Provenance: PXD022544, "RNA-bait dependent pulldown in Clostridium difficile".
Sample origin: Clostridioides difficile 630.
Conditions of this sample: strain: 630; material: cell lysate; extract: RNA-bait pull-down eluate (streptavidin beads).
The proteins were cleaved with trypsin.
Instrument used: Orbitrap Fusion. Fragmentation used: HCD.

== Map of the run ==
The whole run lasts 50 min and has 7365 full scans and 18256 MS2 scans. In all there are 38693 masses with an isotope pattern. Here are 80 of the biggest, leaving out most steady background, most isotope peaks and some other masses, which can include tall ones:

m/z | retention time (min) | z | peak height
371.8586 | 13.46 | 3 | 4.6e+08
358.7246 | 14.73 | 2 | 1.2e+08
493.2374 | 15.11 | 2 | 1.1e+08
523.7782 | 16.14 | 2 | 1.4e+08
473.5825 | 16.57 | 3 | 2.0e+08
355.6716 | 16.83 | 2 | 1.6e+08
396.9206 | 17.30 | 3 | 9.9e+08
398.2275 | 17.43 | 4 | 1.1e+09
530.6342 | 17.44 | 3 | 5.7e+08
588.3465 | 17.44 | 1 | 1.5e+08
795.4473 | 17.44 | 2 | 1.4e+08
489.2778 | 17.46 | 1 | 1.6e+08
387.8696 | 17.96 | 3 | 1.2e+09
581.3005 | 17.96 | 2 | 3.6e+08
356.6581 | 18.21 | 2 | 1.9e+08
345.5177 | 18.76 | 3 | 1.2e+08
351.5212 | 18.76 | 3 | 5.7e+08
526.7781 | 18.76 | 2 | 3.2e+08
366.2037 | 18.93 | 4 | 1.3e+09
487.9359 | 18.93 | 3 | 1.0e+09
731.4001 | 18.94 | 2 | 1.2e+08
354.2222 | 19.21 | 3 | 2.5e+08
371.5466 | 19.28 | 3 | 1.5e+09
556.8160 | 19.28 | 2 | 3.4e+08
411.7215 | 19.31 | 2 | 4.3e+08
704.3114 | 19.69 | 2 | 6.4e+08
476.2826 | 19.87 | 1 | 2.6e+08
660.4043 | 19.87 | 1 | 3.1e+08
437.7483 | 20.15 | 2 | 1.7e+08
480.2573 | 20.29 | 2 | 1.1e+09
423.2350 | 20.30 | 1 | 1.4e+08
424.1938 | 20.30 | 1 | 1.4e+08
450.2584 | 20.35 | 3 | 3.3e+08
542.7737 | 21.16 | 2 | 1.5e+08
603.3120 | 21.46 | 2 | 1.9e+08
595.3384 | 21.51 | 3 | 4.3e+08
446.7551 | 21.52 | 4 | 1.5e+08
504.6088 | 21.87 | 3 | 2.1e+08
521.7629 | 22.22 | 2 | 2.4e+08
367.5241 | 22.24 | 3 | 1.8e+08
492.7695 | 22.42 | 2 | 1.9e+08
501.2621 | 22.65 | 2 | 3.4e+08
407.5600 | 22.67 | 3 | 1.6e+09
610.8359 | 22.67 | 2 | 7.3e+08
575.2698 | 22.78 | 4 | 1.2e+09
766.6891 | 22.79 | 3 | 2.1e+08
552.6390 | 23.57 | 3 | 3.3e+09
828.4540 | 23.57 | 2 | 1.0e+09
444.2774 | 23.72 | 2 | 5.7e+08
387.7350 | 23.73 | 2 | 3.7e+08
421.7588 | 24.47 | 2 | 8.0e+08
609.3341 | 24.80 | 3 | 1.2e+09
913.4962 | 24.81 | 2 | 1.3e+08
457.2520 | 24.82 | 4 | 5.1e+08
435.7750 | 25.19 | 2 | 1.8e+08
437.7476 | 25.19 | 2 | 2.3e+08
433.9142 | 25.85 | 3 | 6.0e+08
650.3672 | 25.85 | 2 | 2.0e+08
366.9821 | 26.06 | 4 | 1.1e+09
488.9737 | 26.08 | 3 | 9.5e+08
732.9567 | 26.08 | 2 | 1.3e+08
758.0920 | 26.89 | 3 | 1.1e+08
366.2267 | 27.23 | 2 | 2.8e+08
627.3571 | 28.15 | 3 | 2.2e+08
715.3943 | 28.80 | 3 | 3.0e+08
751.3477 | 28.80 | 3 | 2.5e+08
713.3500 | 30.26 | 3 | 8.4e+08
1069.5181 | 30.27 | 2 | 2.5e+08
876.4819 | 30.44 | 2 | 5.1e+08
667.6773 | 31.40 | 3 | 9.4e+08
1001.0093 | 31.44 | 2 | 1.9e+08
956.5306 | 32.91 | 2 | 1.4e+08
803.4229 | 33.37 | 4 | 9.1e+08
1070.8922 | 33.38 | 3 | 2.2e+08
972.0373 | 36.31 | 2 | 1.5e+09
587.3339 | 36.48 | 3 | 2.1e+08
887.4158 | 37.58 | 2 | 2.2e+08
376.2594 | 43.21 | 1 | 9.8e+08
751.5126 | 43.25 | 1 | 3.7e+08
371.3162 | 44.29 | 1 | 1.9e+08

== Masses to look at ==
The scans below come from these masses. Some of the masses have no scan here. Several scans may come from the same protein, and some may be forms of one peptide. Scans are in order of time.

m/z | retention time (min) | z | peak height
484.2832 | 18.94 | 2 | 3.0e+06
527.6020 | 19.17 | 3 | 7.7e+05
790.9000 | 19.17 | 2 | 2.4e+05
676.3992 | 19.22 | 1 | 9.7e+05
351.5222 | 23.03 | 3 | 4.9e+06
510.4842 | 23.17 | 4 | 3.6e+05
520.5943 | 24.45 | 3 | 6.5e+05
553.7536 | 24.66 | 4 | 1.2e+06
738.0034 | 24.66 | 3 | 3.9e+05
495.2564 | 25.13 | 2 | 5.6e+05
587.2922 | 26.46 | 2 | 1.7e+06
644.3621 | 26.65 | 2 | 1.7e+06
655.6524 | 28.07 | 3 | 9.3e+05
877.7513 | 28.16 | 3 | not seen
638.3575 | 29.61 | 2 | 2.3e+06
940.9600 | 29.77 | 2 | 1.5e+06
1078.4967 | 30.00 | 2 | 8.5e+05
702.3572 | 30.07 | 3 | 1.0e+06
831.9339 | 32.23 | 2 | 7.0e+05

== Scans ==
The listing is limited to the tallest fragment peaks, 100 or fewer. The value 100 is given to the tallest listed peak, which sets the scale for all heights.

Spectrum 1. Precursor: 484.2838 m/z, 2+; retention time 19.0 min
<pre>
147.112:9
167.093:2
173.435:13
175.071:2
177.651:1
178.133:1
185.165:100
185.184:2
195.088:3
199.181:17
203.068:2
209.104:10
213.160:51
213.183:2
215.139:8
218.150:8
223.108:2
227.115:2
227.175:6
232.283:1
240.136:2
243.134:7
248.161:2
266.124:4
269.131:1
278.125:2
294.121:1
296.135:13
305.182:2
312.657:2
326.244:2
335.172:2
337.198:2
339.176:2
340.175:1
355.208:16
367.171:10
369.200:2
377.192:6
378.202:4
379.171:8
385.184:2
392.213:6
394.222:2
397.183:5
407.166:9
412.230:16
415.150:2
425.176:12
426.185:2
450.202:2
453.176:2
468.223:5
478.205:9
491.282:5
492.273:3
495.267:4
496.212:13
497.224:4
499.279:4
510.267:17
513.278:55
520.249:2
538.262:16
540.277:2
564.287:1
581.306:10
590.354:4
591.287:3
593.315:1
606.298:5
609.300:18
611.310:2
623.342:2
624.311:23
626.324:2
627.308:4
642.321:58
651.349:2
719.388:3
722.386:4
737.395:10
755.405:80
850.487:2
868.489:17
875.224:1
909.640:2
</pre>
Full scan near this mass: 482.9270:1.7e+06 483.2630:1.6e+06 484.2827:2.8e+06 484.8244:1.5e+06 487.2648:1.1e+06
Likeliest peptide: VLIETGHAK (confident)
Ions assigned:
| m/z | ion |
|---|---|
| 185.165 | a2 |
| 755.405 | y7 |
| 642.321 | y6 |
| 513.278 | y5 |
| 213.160 | b2 |
| 624.311 | y6-H2O |
| 199.181 | internal LI-CO |
| 868.489 | y8 |
| 355.208 | y3 |
| 412.230 | y4 |
| 296.135 | internal TGH |
| 425.176 | internal ETGH |
| 367.171 | internal TGHA |
| 209.104 | internal HA |
| 737.395 | y7-H2O |
| 147.112 | y1 |
| 218.150 | y2 |
| 215.139 | internal IE-CO |
| 243.134 | internal IE |
| 227.175 | internal LI |
| 495.267 | y5-H2O |
| 266.124 | internal GHA |
| 378.202 | y7 2+ |
| 195.088 | internal GH |
| 167.093 | internal GH-CO |
| 278.125 | internal TGH-H2O |
| 312.657 | y6-H2O 2+ |
| 394.222 | y4-H2O |
| 337.198 | y3-H2O |
| 369.200 | y7-H2O 2+ |
| 326.244 | b3 |

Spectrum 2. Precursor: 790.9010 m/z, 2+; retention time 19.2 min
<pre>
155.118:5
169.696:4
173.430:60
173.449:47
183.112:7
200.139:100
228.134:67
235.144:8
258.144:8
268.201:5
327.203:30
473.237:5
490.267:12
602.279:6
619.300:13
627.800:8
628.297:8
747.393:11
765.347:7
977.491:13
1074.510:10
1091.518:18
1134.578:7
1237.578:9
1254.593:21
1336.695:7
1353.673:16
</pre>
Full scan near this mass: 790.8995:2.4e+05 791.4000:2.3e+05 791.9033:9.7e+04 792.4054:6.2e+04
Likeliest peptide: NIVYNTEKETNQK (confident)
Ions assigned:
| m/z | ion |
|---|---|
| 200.139 | a2 |
| 228.134 | b2 |
| 327.203 | b3 |
| 1254.593 | y10 |
| 1091.518 | b9 |
| 1353.673 | y11 |
| 977.491 | y8 |
| 619.300 | y5 |
| 490.267 | b4 |
| 747.393 | y6 |
| 1074.510 | b9-NH3 |
| 1237.578 | y10-NH3 |
| 258.144 | y2-NH3 |
| 628.297 | y10 2+ iso1 |
| 627.800 | y10 2+ |
| 602.279 | y5-NH3 |
| 473.237 | b4-NH3 |

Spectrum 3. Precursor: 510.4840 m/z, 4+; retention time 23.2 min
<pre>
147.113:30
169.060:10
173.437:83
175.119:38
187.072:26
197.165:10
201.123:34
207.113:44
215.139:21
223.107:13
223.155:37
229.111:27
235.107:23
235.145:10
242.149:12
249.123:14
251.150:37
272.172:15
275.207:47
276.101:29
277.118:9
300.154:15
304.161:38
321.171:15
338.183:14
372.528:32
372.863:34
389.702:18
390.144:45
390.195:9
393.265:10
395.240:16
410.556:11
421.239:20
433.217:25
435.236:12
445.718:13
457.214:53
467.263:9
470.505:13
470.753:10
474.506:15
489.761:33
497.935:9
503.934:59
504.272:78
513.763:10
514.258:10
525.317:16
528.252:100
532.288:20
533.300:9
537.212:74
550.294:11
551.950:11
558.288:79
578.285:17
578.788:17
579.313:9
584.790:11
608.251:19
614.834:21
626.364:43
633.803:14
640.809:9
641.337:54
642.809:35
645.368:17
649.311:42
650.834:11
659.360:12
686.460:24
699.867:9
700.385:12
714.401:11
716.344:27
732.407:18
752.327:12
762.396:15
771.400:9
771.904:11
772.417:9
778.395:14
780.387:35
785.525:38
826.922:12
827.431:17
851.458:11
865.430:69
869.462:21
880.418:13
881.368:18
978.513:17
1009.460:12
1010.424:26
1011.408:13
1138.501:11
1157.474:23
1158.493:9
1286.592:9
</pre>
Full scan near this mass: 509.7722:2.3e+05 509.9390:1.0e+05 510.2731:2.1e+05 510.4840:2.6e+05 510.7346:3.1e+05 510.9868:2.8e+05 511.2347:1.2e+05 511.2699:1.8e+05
Likeliest peptide: M(+15.99)QNFAFEESYRETDKK (probable)
Ions assigned:
| m/z | ion |
|---|---|
| 537.212 | b4 |
| 275.207 | y2 |
| 390.144 | b3 |
| 642.809 | y10 2+ |
| 147.113 | y1 |
| 276.101 | b2 |
| 716.344 | y11 2+ |
| 608.251 | b5 |
| 578.788 | y9 2+ iso1 |
| 578.285 | y9 2+ |
| 633.803 | y10-H2O 2+ |
| 513.763 | y8 2+ |

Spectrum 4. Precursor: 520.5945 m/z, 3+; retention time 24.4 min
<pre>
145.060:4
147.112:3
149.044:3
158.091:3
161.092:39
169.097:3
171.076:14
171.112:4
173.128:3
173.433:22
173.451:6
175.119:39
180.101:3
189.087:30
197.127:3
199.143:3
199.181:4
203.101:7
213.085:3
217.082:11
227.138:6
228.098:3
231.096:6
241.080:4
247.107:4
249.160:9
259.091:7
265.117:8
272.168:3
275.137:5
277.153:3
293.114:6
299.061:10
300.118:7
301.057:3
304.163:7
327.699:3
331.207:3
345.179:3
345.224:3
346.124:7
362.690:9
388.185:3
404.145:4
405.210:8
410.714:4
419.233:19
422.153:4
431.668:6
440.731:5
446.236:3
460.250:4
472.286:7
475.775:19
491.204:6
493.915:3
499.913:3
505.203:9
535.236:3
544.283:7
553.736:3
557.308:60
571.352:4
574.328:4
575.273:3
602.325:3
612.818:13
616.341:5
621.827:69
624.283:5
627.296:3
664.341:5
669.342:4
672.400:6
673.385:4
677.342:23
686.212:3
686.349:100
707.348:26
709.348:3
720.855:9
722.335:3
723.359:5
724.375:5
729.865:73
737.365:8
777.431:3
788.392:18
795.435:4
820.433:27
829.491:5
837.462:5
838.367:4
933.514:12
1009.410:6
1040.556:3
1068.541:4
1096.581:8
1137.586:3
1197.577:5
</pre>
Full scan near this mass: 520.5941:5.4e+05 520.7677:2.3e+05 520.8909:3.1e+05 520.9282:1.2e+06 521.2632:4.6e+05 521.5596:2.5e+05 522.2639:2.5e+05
Likeliest peptide: TSEEYIIYRTER (confident)
Ions assigned:
| m/z | ion |
|---|---|
| 686.349 | y10 2+ |
| 729.865 | y11 2+ |
| 621.827 | y9 2+ |
| 557.308 | y8 2+ |
| 161.092 | a2 |
| 175.119 | y1 |
| 189.087 | b2 |
| 820.433 | y6-NH3 |
| 707.348 | y5-NH3 |
| 677.342 | y10-H2O 2+ |
| 475.775 | y7 2+ |
| 419.233 | y6 2+ |
| 171.076 | b2-H2O |
| 612.818 | y9-H2O 2+ |
| 933.514 | y7-NH3 |
| 217.082 | internal SE |
| 249.160 | internal YI-CO |
| 720.855 | y11-H2O 2+ |
| 362.690 | y5 2+ |
| 265.117 | internal EY-CO |
| 405.210 | y3 |
| 1096.581 | y8-NH3 |
| 544.283 | y4-NH3 |
| 203.101 | internal TE-CO |
| 346.124 | internal SEE |
| 304.163 | y2 |
| 300.118 | b3-H2O |
| 259.091 | internal EE |
| 293.114 | internal EY |
| 231.096 | internal TE |
| 837.462 | y6 |
| 724.375 | y5 |
| 404.145 | internal EEY-H2O |
| 422.153 | internal EEY |
| 241.080 | internal EE-H2O |
| 277.153 | internal YI |
| 388.185 | y3-NH3 |
| 213.085 | internal TE-H2O |
| 535.236 | internal EEYI |
| 158.091 | y1-NH3 |

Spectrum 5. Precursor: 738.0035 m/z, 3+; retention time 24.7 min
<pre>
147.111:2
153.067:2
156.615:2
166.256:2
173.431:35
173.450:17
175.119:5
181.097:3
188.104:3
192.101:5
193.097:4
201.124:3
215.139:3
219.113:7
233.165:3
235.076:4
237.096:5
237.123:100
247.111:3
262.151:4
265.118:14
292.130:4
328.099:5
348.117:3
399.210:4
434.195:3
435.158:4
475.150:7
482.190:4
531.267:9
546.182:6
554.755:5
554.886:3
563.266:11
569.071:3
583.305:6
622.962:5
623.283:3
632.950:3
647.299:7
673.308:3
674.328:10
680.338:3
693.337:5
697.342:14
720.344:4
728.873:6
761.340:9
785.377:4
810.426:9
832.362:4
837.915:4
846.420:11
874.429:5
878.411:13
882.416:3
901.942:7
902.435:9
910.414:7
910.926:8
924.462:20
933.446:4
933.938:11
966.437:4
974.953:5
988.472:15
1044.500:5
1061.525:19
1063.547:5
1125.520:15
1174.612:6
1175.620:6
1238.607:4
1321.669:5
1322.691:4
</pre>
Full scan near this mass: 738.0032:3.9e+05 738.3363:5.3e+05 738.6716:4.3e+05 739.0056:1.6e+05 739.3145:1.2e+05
Likeliest peptide: TYQSM(+15.99)EAFIHNLNTM(+15.99)HSR (confident)
Ions assigned:
| m/z | ion |
|---|---|
| 237.123 | a2 |
| 924.462 | y8-CH4SO |
| 1061.525 | y9-CH4SO |
| 1125.520 | y9 |
| 988.472 | y8 |
| 265.118 | b2 |
| 697.342 | y6-CH4SO |
| 878.411 | y15-CH4SO 2+ |
| 563.266 | y9 2+ |
| 531.267 | y9-CH4SO 2+ |
| 810.426 | y7-CH4SO |
| 761.340 | y6 |
| 910.414 | y15 2+ |
| 647.299 | y5 |
| 1175.620 | y10-CH4SO iso1 |
| 1174.612 | y10-CH4SO |
| 728.873 | y12 2+ |
| 175.119 | y1 |
| 693.337 | y11 2+ |
| 554.755 | y9-NH3 2+ |
| 874.429 | y7 |
| 1321.669 | y11-CH4SO |
| 262.151 | y2 |
| 1238.607 | y10 |
| 399.210 | y3 |
| 720.344 | y12-NH3 2+ |
| 435.158 | internal SM(+15.99)EA |
| 247.111 | b2-H2O |

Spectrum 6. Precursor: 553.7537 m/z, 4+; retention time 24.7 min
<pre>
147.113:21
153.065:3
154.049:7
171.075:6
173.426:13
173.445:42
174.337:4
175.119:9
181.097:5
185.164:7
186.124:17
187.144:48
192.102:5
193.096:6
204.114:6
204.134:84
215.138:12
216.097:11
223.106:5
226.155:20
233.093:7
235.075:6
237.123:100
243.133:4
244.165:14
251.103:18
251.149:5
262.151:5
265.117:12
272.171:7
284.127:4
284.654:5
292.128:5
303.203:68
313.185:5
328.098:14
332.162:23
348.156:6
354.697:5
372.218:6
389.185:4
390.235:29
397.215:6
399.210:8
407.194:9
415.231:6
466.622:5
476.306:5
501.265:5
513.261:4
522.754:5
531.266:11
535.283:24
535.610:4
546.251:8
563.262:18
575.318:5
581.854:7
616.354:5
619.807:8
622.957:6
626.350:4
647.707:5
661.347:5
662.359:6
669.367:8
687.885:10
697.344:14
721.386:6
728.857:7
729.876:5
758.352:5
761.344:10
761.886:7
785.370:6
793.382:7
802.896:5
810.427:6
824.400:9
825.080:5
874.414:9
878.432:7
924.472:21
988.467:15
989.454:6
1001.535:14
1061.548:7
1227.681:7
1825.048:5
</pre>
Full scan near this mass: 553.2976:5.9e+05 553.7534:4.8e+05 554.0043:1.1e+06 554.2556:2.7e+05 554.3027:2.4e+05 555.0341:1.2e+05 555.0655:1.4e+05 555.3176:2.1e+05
Same neutral mass as scan 5, at another charge and at about the same time. The peaks in common include that scan's y1, y2, y3, y6, y7, y8, y9 2+ and y12 2+.
Likeliest peptide: TYQSM(+15.99)EAFIHNLNTM(+15.99)HSR (confident)
Ions assigned:
| m/z | ion |
|---|---|
| 237.123 | a2 |
| 563.262 | y9 2+ |
| 988.467 | y8 |
| 265.117 | b2 |
| 531.266 | y9-CH4SO 2+ |
| 761.344 | y6 |
| 874.414 | y7 |
| 175.119 | y1 |
| 619.807 | y10 2+ |
| 546.251 | y4 |
| 399.210 | y3 |
| 728.857 | y12 2+ |
| 793.382 | y13 2+ |
| 810.427 | y7-CH4SO |
| 348.156 | internal EAF |
| 262.151 | y2 |

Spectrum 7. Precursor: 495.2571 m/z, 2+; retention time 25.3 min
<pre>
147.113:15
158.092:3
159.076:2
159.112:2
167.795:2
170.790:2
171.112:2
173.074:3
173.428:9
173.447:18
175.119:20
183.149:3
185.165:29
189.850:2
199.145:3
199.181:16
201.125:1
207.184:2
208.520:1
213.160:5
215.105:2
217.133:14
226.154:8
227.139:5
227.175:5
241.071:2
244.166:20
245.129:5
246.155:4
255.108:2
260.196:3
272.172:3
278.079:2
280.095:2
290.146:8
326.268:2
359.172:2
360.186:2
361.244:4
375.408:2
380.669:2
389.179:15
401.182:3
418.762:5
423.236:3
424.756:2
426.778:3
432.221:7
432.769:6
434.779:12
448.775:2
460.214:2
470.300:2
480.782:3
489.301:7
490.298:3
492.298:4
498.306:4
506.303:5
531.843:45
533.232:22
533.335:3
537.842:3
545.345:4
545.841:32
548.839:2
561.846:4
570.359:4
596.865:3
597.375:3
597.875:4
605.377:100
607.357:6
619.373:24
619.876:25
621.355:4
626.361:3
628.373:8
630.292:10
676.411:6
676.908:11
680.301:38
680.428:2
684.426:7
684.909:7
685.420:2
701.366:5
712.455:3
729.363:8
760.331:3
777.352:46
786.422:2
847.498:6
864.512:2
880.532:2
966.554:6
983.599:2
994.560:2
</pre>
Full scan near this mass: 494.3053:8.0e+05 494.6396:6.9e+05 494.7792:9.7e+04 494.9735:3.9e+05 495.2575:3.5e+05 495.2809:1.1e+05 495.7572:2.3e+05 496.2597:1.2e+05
Likeliest peptide: VIPFNEDR (probable)
Ions assigned:
| m/z | ion |
|---|---|
| 777.352 | y6 |
| 680.301 | y5 |
| 185.165 | a2 |
| 533.232 | y4 |
| 175.119 | y1 |
| 389.179 | y6 2+ |
| 290.146 | y2 |
| 213.160 | b2 |
| 158.092 | y1-NH3 |
| 760.331 | y6-NH3 |
| 401.182 | y3-H2O |
| 359.172 | internal PFN |
| 380.669 | y6-NH3 2+ |

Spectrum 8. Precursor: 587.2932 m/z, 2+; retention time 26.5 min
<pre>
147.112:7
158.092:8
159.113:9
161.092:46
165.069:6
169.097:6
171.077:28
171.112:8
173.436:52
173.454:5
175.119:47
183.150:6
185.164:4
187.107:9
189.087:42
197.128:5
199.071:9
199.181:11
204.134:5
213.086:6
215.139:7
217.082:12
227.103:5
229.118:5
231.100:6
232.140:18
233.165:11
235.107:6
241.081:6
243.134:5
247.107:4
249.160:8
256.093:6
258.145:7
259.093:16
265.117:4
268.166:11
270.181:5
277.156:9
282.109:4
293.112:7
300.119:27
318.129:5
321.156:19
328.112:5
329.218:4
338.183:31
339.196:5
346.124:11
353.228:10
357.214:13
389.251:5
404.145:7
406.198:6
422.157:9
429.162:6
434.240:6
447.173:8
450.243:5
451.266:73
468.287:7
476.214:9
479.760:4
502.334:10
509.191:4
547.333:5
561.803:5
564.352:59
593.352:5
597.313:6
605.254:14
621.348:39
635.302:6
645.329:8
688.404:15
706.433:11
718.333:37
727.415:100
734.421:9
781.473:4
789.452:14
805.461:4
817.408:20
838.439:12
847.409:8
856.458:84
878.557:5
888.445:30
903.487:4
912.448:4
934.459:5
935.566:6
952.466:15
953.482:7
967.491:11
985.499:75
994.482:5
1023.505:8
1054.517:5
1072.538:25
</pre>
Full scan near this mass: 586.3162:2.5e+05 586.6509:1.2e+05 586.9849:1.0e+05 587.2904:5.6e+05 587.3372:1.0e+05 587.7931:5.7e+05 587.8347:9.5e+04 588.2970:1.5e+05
Compared with scan 4, the neutral mass is about 386.19 Da lighter. The peaks in common include scan 4's b2 and y1. Shifted by that mass: scan 4's y5 to 338.183 (y2 here), y6 to 451.266 (y3 here).
Likeliest peptide: TSEEYIIYR (confident)
Ions assigned:
| m/z | ion |
|---|---|
| 727.415 | y5 |
| 856.458 | y6 |
| 985.499 | y7 |
| 451.266 | y3 |
| 564.352 | y4 |
| 175.119 | y1 |
| 161.092 | a2 |
| 189.087 | b2 |
| 338.183 | y2 |
| 171.077 | b2-H2O |
| 300.119 | b3-H2O |
| 1072.538 | y8 |
| 321.156 | y2-NH3 |
| 259.093 | internal EE |
| 217.082 | internal SE |
| 838.439 | y6-H2O |
| 967.491 | y7-H2O |
| 346.124 | internal SEE |
| 422.157 | internal EEY |
| 199.071 | internal SE-H2O |
| 277.156 | internal YI |
| 447.173 | b4 |
| 249.160 | internal YI-CO |
| 158.092 | y1-NH3 |
| 293.112 | internal EY |
| 404.145 | internal EEY-H2O |
| 406.198 | internal EYI |
| 434.240 | y3-NH3 |
| 241.081 | internal EE-H2O |
| 429.162 | b4-H2O |
| 231.100 | internal EE-CO |
| 318.129 | b3 |
| 1054.517 | y8-H2O |
| 328.112 | internal SEE-H2O |
| 509.191 | internal SEEY |
| 265.117 | internal EY-CO |

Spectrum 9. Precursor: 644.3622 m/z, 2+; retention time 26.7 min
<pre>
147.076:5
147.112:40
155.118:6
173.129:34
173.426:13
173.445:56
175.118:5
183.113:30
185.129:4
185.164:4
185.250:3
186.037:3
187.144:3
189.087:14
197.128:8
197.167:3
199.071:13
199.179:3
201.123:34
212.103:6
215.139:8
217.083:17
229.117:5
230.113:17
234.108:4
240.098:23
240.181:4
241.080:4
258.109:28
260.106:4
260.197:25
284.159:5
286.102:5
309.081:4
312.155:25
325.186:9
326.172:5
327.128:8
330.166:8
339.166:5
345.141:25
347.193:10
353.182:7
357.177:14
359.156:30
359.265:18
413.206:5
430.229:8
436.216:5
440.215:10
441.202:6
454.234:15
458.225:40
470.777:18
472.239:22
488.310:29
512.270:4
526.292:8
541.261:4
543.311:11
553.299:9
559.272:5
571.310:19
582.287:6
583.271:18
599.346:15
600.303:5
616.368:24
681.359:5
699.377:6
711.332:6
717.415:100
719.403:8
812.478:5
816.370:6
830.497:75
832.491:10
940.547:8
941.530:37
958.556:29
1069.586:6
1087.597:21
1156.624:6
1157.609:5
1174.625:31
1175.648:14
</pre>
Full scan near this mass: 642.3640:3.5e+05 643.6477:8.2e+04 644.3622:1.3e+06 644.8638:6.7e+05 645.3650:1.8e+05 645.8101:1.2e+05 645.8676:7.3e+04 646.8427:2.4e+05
Likeliest peptide: LSEQLTQEVIK (confident)
Ions assigned:
| m/z | ion |
|---|---|
| 717.415 | y6 |
| 830.497 | y7 |
| 458.225 | b4 |
| 147.112 | y1 |
| 941.530 | y8-NH3 |
| 201.123 | b2 |
| 173.129 | a2 |
| 1174.625 | y10 |
| 359.156 | internal TQE |
| 183.113 | b2-H2O |
| 488.310 | y4 |
| 958.556 | y8 |
| 258.109 | internal EQ |
| 312.155 | b3-H2O |
| 345.141 | internal SEQ |
| 260.197 | y2 |
| 616.368 | y5 |
| 240.098 | internal EQ-H2O |
| 472.239 | internal EQLT |
| 1087.597 | y9 |
| 571.310 | b5 |
| 359.265 | y3 |
| 470.777 | y8-H2O 2+ |
| 217.083 | internal SE |
| 230.113 | internal TQ |
| 189.087 | internal SE-CO |
| 357.177 | internal QEV |
| 199.071 | internal SE-H2O |
| 543.311 | a5 |
| 440.215 | b4-H2O |
| 553.299 | b5-H2O |
| 430.229 | a4 |
| 940.547 | y8-H2O |
| 327.128 | internal SEQ-H2O |
| 330.166 | b3 |
| 197.128 | internal LT-H2O |
| 215.139 | internal LT |
| 441.202 | b4-NH3 |
| 1069.586 | y9-H2O |
| 1156.624 | y10-H2O |
| 212.103 | internal TQ-H2O |
| 1157.609 | y10-NH3 |
| 229.117 | internal EV |
| 339.166 | internal QEV-H2O |
| 187.144 | internal LT-CO |

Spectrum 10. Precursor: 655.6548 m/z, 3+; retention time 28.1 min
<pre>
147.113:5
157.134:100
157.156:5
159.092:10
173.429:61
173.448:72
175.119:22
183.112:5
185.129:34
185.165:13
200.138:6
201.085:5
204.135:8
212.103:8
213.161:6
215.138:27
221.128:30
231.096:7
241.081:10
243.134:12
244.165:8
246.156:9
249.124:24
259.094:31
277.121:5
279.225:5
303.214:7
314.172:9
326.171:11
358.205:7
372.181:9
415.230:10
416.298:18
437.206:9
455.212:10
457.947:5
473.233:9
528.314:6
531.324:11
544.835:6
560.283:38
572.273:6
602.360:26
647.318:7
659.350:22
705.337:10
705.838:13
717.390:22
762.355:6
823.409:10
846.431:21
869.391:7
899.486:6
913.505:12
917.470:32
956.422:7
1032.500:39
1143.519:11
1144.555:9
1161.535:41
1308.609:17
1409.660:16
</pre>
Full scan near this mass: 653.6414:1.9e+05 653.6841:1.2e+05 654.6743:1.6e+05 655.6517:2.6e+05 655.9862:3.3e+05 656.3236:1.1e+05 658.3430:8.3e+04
Likeliest peptide: AIEEITFEDAEDADIKR (confident)
Ions assigned:
| m/z | ion |
|---|---|
| 157.134 | a2 |
| 1161.535 | y10 |
| 1032.500 | y9 |
| 185.129 | b2 |
| 917.470 | y8 |
| 259.094 | internal EE |
| 221.128 | internal TF-CO |
| 215.138 | internal IT |
| 602.360 | y5 |
| 249.124 | internal TF |
| 175.119 | y1 |
| 717.390 | y6 |
| 846.431 | y7 |
| 416.298 | y3 |
| 1308.609 | y11 |
| 1409.660 | y12 |
| 705.838 | y12 2+ iso1 |
| 243.134 | internal IE |
| 531.324 | y4 |
| 1143.519 | y10-H2O |
| 705.337 | y12 2+ |
| 241.081 | internal EE-H2O |
| 314.172 | b3 |
| 231.096 | internal EE-CO |
| 303.214 | y2 |
| 572.273 | y10-H2O 2+ |
| 200.138 | y3-NH3 2+ |
| 277.121 | internal FE |
| 201.085 | internal AE |

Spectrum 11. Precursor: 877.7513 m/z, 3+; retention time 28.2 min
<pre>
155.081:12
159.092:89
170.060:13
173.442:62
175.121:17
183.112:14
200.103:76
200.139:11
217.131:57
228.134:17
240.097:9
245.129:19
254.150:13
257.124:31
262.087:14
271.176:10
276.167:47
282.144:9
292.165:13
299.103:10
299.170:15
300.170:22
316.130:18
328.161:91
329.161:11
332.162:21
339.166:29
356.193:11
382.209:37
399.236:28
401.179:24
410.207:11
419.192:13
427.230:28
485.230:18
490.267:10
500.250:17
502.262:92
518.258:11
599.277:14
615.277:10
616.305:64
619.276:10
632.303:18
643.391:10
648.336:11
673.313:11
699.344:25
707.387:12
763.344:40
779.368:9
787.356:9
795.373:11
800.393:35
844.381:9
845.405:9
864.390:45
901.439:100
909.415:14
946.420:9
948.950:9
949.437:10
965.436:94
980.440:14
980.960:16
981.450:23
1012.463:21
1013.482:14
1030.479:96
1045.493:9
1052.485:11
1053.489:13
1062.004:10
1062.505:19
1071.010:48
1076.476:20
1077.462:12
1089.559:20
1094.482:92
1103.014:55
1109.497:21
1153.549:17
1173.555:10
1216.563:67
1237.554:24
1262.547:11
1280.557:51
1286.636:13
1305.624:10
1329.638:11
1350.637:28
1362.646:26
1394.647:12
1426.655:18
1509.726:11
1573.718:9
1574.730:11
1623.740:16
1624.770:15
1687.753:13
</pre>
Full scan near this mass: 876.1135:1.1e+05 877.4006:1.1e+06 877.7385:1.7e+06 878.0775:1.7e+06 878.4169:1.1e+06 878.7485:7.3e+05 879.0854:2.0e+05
Likeliest peptide: AGAQVPFSSVNFGTDTSEEGRM(+15.99)VTK (probable)
Ions assigned:
| m/z | ion |
|---|---|
| 1094.482 | y20-NH3 2+ |
| 328.161 | b4 |
| 200.103 | b3 |
| 1216.563 | y22 2+ |
| 1103.014 | y20 2+ |
| 1071.010 | y20-CH4SO 2+ |
| 257.124 | internal GAQ |
| 427.230 | b5 |
| 399.236 | a5 |
| 1362.646 | y13-CH4SO |
| 332.162 | internal PFS |
| 1089.559 | y10-CH4SO |
| 1426.655 | y13 |
| 632.303 | internal PFSSVN |
| 1153.549 | y10 |
| 980.960 | y18 2+ |
| 299.170 | internal AQV |
| 1053.489 | y9 iso1 |
| 1687.753 | y15 |
| 419.192 | internal PFSS |
| 707.387 | y6 |
| 356.193 | internal GAQV |
| 410.207 | b5-NH3 |
| 1509.726 | y14-CH4SO |
| 518.258 | internal PFSSV |
| 1574.730 | y14 iso1 |
| 1052.485 | y9 |
| 1305.624 | y12-CH4SO |
| 643.391 | y6-CH4SO |
| 844.381 | y15 2+ |
| 948.950 | y18-CH4SO 2+ |
| 1045.493 | y19-H2O 2+ |
| 787.356 | y14 2+ |
| 1573.718 | y14 |
| 845.405 | b9 |
Another precursor seems to contribute: YKGLGEM(+15.99)NAEQLWETTM(+15.99)NPETR, charge 3, m/z 877.40; its peaks: y1 175.121, y2 276.167, b2 292.165, y4 502.262, y5 616.305, b6 648.336, y6 763.344, b7 795.373, y7 864.390, b8 909.415, y8 965.436, b10 1109.497, b11 1237.554, y10 1280.557, b12 1350.637

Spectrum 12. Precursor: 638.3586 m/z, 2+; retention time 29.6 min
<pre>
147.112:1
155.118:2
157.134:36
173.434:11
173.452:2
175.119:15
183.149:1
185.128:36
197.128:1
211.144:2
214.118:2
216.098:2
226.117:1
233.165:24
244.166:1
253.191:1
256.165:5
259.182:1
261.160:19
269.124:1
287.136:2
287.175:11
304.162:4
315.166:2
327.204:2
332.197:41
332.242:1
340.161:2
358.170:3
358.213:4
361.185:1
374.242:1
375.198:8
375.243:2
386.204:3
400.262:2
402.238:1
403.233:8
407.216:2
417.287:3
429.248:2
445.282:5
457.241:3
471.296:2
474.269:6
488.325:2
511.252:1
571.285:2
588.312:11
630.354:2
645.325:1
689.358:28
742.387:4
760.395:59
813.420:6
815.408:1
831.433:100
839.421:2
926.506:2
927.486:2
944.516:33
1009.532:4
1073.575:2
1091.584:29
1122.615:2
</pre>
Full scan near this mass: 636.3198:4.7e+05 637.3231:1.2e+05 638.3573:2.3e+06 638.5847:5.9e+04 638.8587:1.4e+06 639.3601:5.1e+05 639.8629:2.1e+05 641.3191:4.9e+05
Likeliest peptide: AIFLAATNVAER (confident)
Ions assigned:
| m/z | ion |
|---|---|
| 831.433 | y8 |
| 760.395 | y7 |
| 332.197 | b3 |
| 157.134 | a2 |
| 185.128 | b2 |
| 944.516 | y9 |
| 1091.584 | y10 |
| 689.358 | y6 |
| 233.165 | internal IF-CO |
| 261.160 | internal IF |
| 175.119 | y1 |
| 588.312 | y5 |
| 375.198 | y3 |
| 403.233 | internal FLAA |
| 474.269 | y4 |
| 813.420 | y8-H2O |
| 256.165 | internal LAA |
| 445.282 | b4 |
| 742.387 | y7-H2O |
| 304.162 | y2 |
| 457.241 | y4-NH3 |
| 417.287 | a4 |
| 358.170 | y3-NH3 |
| 386.204 | internal ATNV |
| 287.136 | y2-NH3 |
| 926.506 | y9-H2O |
| 571.285 | y5-NH3 |
| 315.166 | internal TNV |
| 1073.575 | y10-H2O |
| 216.098 | internal TN |
| 214.118 | internal NV |
| 407.216 | y8-H2O 2+ |
| 927.486 | y9-NH3 |
| 374.242 | internal IFL |

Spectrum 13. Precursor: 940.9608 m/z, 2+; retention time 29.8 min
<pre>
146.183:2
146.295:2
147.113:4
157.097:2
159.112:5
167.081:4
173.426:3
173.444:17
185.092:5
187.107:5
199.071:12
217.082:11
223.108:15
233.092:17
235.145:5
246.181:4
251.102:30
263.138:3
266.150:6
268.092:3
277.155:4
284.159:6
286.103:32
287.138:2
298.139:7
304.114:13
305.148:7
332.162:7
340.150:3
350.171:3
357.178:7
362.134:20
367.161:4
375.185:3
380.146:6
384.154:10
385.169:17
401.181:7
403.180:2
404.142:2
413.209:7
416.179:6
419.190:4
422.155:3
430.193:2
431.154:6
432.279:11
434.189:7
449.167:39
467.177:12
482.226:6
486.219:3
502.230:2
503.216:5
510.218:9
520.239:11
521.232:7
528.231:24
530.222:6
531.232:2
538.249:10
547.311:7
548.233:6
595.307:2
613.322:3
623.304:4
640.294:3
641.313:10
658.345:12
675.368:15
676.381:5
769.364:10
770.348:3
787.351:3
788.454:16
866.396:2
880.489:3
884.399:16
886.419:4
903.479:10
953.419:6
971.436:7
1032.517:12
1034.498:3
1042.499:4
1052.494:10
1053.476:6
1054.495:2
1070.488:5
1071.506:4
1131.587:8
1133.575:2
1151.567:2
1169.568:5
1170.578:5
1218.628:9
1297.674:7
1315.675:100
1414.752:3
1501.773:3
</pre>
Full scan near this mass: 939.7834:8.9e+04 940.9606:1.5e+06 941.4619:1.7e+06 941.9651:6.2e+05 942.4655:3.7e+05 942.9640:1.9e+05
Likeliest peptide: YSESVPSVEDIQDSVVK (confident)
Ions assigned:
| m/z | ion |
|---|---|
| 1315.675 | y12 |
| 449.167 | b4-H2O |
| 286.103 | internal SES-H2O |
| 251.102 | b2 |
| 528.231 | internal PSVED |
| 362.134 | b3-H2O |
| 233.092 | b2-H2O |
| 788.454 | y7 |
| 675.368 | y6 |
| 223.108 | a2 |
| 304.114 | internal SES |
| 658.345 | y12 2+ |
| 199.071 | internal SE-H2O |
| 467.177 | b4 |
| 1032.517 | y9 |
| 217.082 | internal SE |
| 432.279 | y4 |
| 641.313 | internal PSVEDI |
| 903.479 | y8 |
| 1218.628 | y11 |
| 1131.587 | y10 |
| 1297.674 | y12-H2O |
| 547.311 | y5 |
| 357.178 | internal DIQ |
| 380.146 | b3 |
| 548.233 | b5-H2O |
| 284.159 | internal SVP |
| 266.150 | internal SVP-H2O |
| 187.107 | internal SV |
| 185.092 | internal PS |
| 159.112 | internal SV-CO |
| 246.181 | y2 |
| 167.081 | internal PS-H2O |
| 147.113 | y1 |
| 1501.773 | y14 |
| 1414.752 | y13 |
| 486.219 | internal EDIQ |
| 403.180 | internal SESV |
| 430.193 | internal QDSV |
| 157.097 | internal PS-CO |

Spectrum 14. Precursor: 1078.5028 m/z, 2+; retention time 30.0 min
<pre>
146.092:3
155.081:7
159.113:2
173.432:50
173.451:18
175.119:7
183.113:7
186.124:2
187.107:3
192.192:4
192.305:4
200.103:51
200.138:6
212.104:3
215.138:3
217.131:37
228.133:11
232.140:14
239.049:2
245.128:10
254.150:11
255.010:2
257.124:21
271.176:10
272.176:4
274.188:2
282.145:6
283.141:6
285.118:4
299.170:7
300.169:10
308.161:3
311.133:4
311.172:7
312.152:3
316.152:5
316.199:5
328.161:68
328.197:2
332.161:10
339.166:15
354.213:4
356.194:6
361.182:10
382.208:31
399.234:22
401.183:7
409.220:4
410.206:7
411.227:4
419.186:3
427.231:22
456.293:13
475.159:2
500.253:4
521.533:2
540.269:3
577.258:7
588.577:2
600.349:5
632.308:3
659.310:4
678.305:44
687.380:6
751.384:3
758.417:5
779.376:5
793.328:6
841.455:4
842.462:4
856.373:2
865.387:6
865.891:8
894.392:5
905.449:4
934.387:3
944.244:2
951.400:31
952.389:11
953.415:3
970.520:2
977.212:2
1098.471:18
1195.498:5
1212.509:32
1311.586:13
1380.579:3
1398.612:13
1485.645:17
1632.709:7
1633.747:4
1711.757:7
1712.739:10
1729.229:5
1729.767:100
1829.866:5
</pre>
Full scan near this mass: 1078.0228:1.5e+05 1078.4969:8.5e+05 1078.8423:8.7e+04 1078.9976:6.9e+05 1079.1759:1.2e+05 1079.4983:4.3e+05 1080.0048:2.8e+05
Against scan 11, the neutral mass is about 475.24 Da lighter. Recurring here: scan 11's b3, b4 and b5. Shifted by that mass: scan 11's y6 to 232.140 (y2 here), y9 to 577.258 (y5 here), y10 to 678.305 (y6 here), y13 to 951.400 (y9 here), y14 to 1098.471 (y10 here).
Likeliest peptide: AGAQVPFSSVNFGTDTSEEGR (confident)
Ions assigned:
| m/z | ion |
|---|---|
| 1729.767 | y16 |
| 328.161 | b4 |
| 200.103 | b3 |
| 678.305 | y6 |
| 1212.509 | y11 |
| 951.400 | y9 |
| 427.231 | b5 |
| 399.234 | a5 |
| 257.124 | internal GAQ |
| 1098.471 | y10 |
| 1485.645 | y14 |
| 232.140 | y2 |
| 1398.612 | y13 |
| 1311.586 | y12 |
| 228.133 | internal QV |
| 300.169 | a4 |
| 361.182 | y3 |
| 1712.739 | y16-NH3 |
| 332.161 | internal PFS |
| 245.128 | internal PF |
| 865.891 | y16 2+ iso1 |
| 299.170 | internal AQV |
| 175.119 | y1 |
| 410.206 | b5-NH3 |
| 1632.709 | y15 |
| 1711.757 | y16-H2O |
| 577.258 | y5 |
| 356.194 | internal GAQV |
| 200.138 | internal QV-CO |
| 793.328 | y7 |
| 865.387 | y16 2+ |
| 409.220 | b5-H2O |
| 311.133 | b4-NH3 |
| 632.308 | internal PFSSVN |
| 187.107 | internal SV |
| 159.113 | internal SV-CO |

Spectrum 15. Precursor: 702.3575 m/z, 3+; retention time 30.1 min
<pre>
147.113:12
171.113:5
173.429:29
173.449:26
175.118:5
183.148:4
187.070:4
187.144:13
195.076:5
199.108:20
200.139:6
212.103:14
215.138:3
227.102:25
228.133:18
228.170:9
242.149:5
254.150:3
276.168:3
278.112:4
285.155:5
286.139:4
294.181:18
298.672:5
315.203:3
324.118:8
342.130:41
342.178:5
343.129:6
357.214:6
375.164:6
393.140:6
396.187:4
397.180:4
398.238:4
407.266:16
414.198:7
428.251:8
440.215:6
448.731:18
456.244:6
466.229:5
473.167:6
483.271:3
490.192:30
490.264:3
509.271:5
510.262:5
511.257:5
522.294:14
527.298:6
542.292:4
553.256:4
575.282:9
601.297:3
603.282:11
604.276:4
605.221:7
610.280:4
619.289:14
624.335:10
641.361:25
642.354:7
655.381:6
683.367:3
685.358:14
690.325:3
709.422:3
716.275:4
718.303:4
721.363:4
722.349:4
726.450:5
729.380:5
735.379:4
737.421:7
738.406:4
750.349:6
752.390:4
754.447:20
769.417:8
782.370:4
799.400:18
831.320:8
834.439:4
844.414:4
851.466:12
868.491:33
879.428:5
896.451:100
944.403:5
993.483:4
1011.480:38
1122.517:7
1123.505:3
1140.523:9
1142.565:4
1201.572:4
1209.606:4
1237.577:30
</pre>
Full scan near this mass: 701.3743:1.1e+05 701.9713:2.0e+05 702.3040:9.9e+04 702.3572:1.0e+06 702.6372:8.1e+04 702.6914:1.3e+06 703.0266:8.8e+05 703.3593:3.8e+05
Likeliest peptide: VKEGINLNPEDPNYDLFK (confident)
Ions assigned:
| m/z | ion |
|---|---|
| 896.451 | y7 |
| 342.130 | internal PED |
| 1011.480 | y8 |
| 868.491 | b8 |
| 1237.577 | y10 |
| 490.192 | internal DPNY |
| 227.102 | internal PE |
| 641.361 | b6 |
| 754.447 | b7 |
| 199.108 | b4-NH3 2+ |
| 799.400 | y6 |
| 228.133 | internal IN |
| 448.731 | y7 2+ |
| 294.181 | y2 |
| 407.266 | y3 |
| 522.294 | y4 |
| 685.358 | y5 |
| 619.289 | y10 2+ |
| 212.103 | internal NP |
| 147.113 | y1 |
| 851.466 | b8-NH3 |
| 603.282 | internal PNYDL |
| 624.335 | b6-NH3 |
| 228.170 | b2 |
| 1140.523 | y9 |
| 324.118 | internal PED-H2O |
| 428.251 | internal KEGI |
| 737.421 | b7-NH3 |
| 414.198 | internal EGIN |
| 1122.517 | y9-H2O |
| 375.164 | internal PNY |
| 393.140 | internal NYD |
| 200.139 | internal IN-CO |
| 750.349 | internal PNYDLF |
| 357.214 | b3 |
| 440.215 | y7-NH3 2+ |
| 342.178 | internal NLN |
| 879.428 | y7-NH3 |
| 726.450 | a7 |
| 285.155 | internal GIN |
| 171.113 | internal GI |
| 610.280 | y10-H2O 2+ |
| 187.070 | internal EG |
| 398.238 | internal GINL |
| 278.112 | internal NY |
| 782.370 | y6-NH3 |
| 1209.606 | b11 |
| 1123.505 | y9-NH3 |
| 483.271 | b9 2+ |

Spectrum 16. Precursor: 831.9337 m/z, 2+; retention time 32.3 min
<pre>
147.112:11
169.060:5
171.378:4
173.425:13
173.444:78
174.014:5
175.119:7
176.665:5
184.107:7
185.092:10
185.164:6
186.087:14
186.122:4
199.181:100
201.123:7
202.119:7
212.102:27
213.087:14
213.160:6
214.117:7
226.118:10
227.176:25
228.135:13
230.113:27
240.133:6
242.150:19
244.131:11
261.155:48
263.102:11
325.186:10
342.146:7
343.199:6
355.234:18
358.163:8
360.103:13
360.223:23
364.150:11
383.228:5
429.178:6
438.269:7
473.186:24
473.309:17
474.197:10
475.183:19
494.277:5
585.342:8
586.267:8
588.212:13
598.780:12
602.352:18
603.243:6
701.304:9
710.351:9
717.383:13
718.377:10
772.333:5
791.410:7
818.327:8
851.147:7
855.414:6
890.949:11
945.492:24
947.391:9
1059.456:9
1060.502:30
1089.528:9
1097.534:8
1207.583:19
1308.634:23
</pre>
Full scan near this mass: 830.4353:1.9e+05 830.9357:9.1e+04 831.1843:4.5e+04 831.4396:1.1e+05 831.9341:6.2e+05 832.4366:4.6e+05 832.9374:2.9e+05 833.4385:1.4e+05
Likeliest peptide: LIQTFDIDDELVNK (confident)
Ions assigned:
| m/z | ion |
|---|---|
| 199.181 | a2 |
| 261.155 | y2 |
| 1060.502 | y9 |
| 212.102 | internal QT-H2O |
| 230.113 | internal QT |
| 227.176 | b2 |
| 473.186 | internal IDDE |
| 945.492 | y8 |
| 360.223 | y3 |
| 1308.634 | y11 |
| 242.150 | internal IQ |
| 1207.583 | y10 |
| 602.352 | y5 |
| 355.234 | b3 |
| 473.309 | y4 |
| 717.383 | y6 |
| 360.103 | internal DDE |
| 364.150 | internal TFD |
| 263.102 | internal FD |
| 147.112 | y1 |
| 244.131 | y2-NH3 |
| 718.377 | b6 |
| 358.163 | internal DEL |
| 585.342 | b5-H2O |
| 214.117 | internal VN |
| 438.269 | b4-H2O |
| 202.119 | internal QT-CO |
| 213.160 | internal LV |
| 343.199 | y3-NH3 |
| 185.164 | internal LV-CO |
| 186.122 | internal VN-CO |

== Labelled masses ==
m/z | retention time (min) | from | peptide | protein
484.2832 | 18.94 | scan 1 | VLIETGHAK | nrdD
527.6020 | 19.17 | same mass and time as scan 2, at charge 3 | NIVYNTEKETNQK | nrdD
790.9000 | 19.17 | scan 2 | NIVYNTEKETNQK | nrdD
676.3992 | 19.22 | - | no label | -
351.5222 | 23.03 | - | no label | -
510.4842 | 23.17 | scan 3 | M(+15.99)QNFAFEESYRETDKK | nrdD
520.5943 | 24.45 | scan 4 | TSEEYIIYRTER | nrdD
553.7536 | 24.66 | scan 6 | TYQSM(+15.99)EAFIHNLNTM(+15.99)HSR | nrdD
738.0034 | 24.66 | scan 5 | TYQSM(+15.99)EAFIHNLNTM(+15.99)HSR | nrdD
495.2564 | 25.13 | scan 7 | VIPFNEDR | nrdD
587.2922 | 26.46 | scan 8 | TSEEYIIYR | nrdD
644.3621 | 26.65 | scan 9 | LSEQLTQEVIK | nrdD
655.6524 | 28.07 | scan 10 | AIEEITFEDAEDADIKR | nrdD
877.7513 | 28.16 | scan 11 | AGAQVPFSSVNFGTDTSEEGRM(+15.99)VTK | nrdD
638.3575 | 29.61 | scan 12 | AIFLAATNVAER | nrdD
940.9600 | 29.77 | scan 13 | YSESVPSVEDIQDSVVK | nrdD
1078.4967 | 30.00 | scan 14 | AGAQVPFSSVNFGTDTSEEGR | nrdD
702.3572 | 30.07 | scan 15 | VKEGINLNPEDPNYDLFK | nrdD
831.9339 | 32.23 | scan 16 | LIQTFDIDDELVNK | nrdD

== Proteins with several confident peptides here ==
- Scans 1, 2, 3, 4, 5, 6, 7, 8, 9, 10, 11, 12, 13, 14, 15 and 16: 15 peptides of Anaerobic ribonucleoside triphosphate reductase (nrdD, Q18CJ6). These scans cover residues 12-19, 23-34, 43-53, 59-96, 109-125, 275-287, 304-376 and 401-418 of its 783 residues.